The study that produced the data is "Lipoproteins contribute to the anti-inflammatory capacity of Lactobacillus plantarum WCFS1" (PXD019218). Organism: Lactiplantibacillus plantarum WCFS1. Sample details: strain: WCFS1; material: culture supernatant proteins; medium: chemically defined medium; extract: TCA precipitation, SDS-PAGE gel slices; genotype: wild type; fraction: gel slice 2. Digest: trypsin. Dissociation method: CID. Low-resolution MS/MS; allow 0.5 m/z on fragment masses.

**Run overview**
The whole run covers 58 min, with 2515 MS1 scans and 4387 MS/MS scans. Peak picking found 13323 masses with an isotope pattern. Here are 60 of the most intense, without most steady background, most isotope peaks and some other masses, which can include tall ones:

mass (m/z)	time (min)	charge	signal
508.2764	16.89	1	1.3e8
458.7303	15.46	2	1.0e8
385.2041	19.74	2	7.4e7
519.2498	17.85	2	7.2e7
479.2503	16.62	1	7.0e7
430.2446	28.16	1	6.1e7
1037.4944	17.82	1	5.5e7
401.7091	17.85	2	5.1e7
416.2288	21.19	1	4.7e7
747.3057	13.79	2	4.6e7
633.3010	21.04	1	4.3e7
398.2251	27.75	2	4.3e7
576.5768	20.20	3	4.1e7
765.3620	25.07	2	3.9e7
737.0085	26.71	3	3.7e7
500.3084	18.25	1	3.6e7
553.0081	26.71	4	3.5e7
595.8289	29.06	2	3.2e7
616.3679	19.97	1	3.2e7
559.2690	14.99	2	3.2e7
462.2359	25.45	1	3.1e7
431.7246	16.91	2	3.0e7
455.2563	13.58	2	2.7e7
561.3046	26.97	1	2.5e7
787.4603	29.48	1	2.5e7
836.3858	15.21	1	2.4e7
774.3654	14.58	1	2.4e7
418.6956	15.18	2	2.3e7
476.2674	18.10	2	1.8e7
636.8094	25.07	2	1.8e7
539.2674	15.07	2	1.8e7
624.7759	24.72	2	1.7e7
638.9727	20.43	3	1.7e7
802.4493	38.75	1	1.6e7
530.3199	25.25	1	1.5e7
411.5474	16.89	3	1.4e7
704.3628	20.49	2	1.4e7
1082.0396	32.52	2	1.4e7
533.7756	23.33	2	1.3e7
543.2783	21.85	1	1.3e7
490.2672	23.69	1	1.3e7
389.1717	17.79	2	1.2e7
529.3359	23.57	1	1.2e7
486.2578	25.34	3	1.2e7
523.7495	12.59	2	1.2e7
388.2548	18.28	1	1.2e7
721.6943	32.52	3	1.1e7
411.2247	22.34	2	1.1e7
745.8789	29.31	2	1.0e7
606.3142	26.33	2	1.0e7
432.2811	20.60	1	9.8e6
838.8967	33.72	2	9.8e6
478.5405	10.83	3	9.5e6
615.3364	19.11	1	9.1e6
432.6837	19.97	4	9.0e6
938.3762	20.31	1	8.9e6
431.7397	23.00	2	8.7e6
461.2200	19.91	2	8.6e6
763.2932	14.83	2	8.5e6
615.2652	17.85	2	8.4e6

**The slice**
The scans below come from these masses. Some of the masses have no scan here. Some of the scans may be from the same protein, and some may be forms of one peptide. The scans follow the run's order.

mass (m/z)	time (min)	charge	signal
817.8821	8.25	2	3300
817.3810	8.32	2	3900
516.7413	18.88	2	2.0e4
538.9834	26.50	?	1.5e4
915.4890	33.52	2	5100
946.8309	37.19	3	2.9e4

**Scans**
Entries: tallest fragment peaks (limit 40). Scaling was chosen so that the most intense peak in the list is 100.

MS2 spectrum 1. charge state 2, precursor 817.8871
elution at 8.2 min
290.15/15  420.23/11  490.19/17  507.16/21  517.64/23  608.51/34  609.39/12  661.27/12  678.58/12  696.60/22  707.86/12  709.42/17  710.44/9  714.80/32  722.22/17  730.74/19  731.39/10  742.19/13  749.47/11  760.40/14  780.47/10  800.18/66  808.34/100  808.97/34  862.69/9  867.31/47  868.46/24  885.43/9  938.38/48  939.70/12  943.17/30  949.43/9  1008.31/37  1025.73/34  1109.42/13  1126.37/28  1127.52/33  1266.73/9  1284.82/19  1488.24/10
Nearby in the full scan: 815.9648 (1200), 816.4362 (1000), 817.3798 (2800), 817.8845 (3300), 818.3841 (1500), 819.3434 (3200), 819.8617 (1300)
Peak identities: 420.23 = y_4 | 507.16 = y_5 | 608.51 = y_6 | 709.42 = y_7 | 867.31 = y_9 | 938.38 = y_10 | 1025.73 = y_11 | 1126.37 = y_12 | 1284.82 = y_14 | 1127.52 = b_12 | 1266.73 = y_14-H2O | 749.47 = b_8-H2O | 1109.42 = b_12-H2O | 490.19 = b_5-H2O or y_5-NH3 | 808.34 = precursor-H2O^2 | 710.44 = y_7+i | 868.46 = y_9+i
Peptide: TTM[Oxidation]SATSAASTTSTTAK via the M+1 peak
ID confidence: 0.98
From: Extracellular protein, NlpC/P60 family,gamma-D-glutamate-meso-diaminopimelate muropeptidase (lp_2162, F9UQA0)

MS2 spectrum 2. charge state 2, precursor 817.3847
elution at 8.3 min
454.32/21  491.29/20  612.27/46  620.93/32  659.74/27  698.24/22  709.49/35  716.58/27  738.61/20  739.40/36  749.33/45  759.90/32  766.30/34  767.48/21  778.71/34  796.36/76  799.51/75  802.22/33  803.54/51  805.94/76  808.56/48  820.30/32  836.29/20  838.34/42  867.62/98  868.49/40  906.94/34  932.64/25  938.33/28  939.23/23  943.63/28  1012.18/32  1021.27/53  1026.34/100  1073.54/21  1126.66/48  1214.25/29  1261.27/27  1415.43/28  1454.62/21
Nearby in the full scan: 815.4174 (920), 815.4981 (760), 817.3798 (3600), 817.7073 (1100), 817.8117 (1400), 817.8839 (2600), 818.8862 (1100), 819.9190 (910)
Peak identities: 709.49 = y_7 | 796.36 = y_8 | 867.62 = y_9 | 938.33 = y_10 | 1126.66 = y_12 | 716.58 = y_15^2 | 838.34 = b_9 | 1026.34 = b_11 | 1214.25 = b_13 | 749.33 = b_8-H2O | 820.30 = b_9-H2O | 808.56 = precursor-H2O^2 | 868.49 = y_9+i
Peptide: TTM[Oxidation]SATSAASTTSTTAK
ID confidence: 0.98
From: Extracellular protein, NlpC/P60 family,gamma-D-glutamate-meso-diaminopimelate muropeptidase (lp_2162, F9UQA0)

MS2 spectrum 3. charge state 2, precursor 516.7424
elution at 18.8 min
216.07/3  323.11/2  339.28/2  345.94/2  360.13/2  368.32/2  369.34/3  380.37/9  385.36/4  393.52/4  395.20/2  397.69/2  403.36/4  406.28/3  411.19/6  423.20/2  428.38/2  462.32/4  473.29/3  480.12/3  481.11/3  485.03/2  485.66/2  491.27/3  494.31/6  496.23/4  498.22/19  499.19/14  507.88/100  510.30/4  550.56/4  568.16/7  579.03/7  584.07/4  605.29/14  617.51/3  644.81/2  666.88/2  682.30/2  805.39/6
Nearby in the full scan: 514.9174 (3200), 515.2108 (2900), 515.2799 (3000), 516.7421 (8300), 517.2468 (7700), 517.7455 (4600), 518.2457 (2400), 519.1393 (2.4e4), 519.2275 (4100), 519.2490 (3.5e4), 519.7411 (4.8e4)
Peak identities: nothing assigned
Peptide: no peptide assigned

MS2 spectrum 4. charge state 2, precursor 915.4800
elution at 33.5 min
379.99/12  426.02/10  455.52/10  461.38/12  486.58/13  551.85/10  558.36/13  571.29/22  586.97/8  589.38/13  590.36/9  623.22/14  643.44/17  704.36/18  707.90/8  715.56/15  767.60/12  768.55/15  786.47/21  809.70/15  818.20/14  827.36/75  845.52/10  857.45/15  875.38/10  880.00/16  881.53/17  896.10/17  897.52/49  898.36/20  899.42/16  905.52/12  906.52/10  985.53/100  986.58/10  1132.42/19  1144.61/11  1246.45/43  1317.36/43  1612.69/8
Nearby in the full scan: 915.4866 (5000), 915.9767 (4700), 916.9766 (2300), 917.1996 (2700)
Peak identities: 589.38 = y_5 | 704.36 = y_6 | 985.53 = y_9 | 1132.42 = y_10 | 1246.45 = y_11 | 1317.36 = y_12 | 845.52 = b_9 | 1612.69 = b_16 | 571.29 = y_5-H2O | 897.52 = y_8-NH3 | 827.36 = b_9-H2O | 986.58 = y_9+i
Peptide: IASAGIANFAPLDEQNAK
ID confidence: 0.90
From: Adherence protein, chitin-binding domain (lp_1697, F9UP60)

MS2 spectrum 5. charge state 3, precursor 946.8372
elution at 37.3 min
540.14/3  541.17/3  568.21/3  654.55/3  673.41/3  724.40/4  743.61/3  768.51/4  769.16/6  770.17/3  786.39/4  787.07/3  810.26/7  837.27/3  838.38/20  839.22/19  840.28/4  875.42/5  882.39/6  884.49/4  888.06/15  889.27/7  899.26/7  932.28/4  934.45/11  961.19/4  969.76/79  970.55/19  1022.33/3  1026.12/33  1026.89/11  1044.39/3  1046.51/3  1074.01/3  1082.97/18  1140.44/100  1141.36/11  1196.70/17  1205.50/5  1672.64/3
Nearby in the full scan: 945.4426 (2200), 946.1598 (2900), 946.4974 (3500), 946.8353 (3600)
Peak identities: 810.26 = y_16^2 | 838.38 = y_17^2 | 888.06 = y_18^2 | 969.76 = y_19^2 | 1026.12 = y_20^2 | 1082.97 = y_21^2 | 1140.44 = y_22^2 | 1196.70 = y_23^2 | 673.41 = b_7 | 786.39 = b_8 | 882.39 = b_9-NH3
Peptide: ASDGNIDLIYVGQNLQIGGSATKTATTK via the M+2 peak
ID confidence: 0.90
From: Extracellular protein, NlpC/P60 family,gamma-D-glutamate-meso-diaminopimelate muropeptidase (lp_2162, F9UQA0)

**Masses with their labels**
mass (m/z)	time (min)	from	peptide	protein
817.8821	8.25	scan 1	TTM[Oxidation]SATSAASTTSTTAK via the M+1 peak	Extracellular protein, NlpC/P60 family,gamma-D-glutamate-meso-diaminopimelate muropeptidase (F9UQA0)
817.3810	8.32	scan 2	TTM[Oxidation]SATSAASTTSTTAK	Extracellular protein, NlpC/P60 family,gamma-D-glutamate-meso-diaminopimelate muropeptidase (F9UQA0)
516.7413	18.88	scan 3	unknown	-
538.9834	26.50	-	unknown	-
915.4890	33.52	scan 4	IASAGIANFAPLDEQNAK	Adherence protein, chitin-binding domain (F9UP60)
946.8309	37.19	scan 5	ASDGNIDLIYVGQNLQIGGSATKTATTK via the M+2 peak	Extracellular protein, NlpC/P60 family,gamma-D-glutamate-meso-diaminopimelate muropeptidase (F9UQA0)

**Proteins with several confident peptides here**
- Scans 1, 2 and 5: 2 peptides of Extracellular protein, NlpC/P60 family,gamma-D-glutamate-meso-diaminopimelate muropeptidase (lp_2162, F9UQA0). These scans cover residues 63-90 and 158-174 of its 496 residues.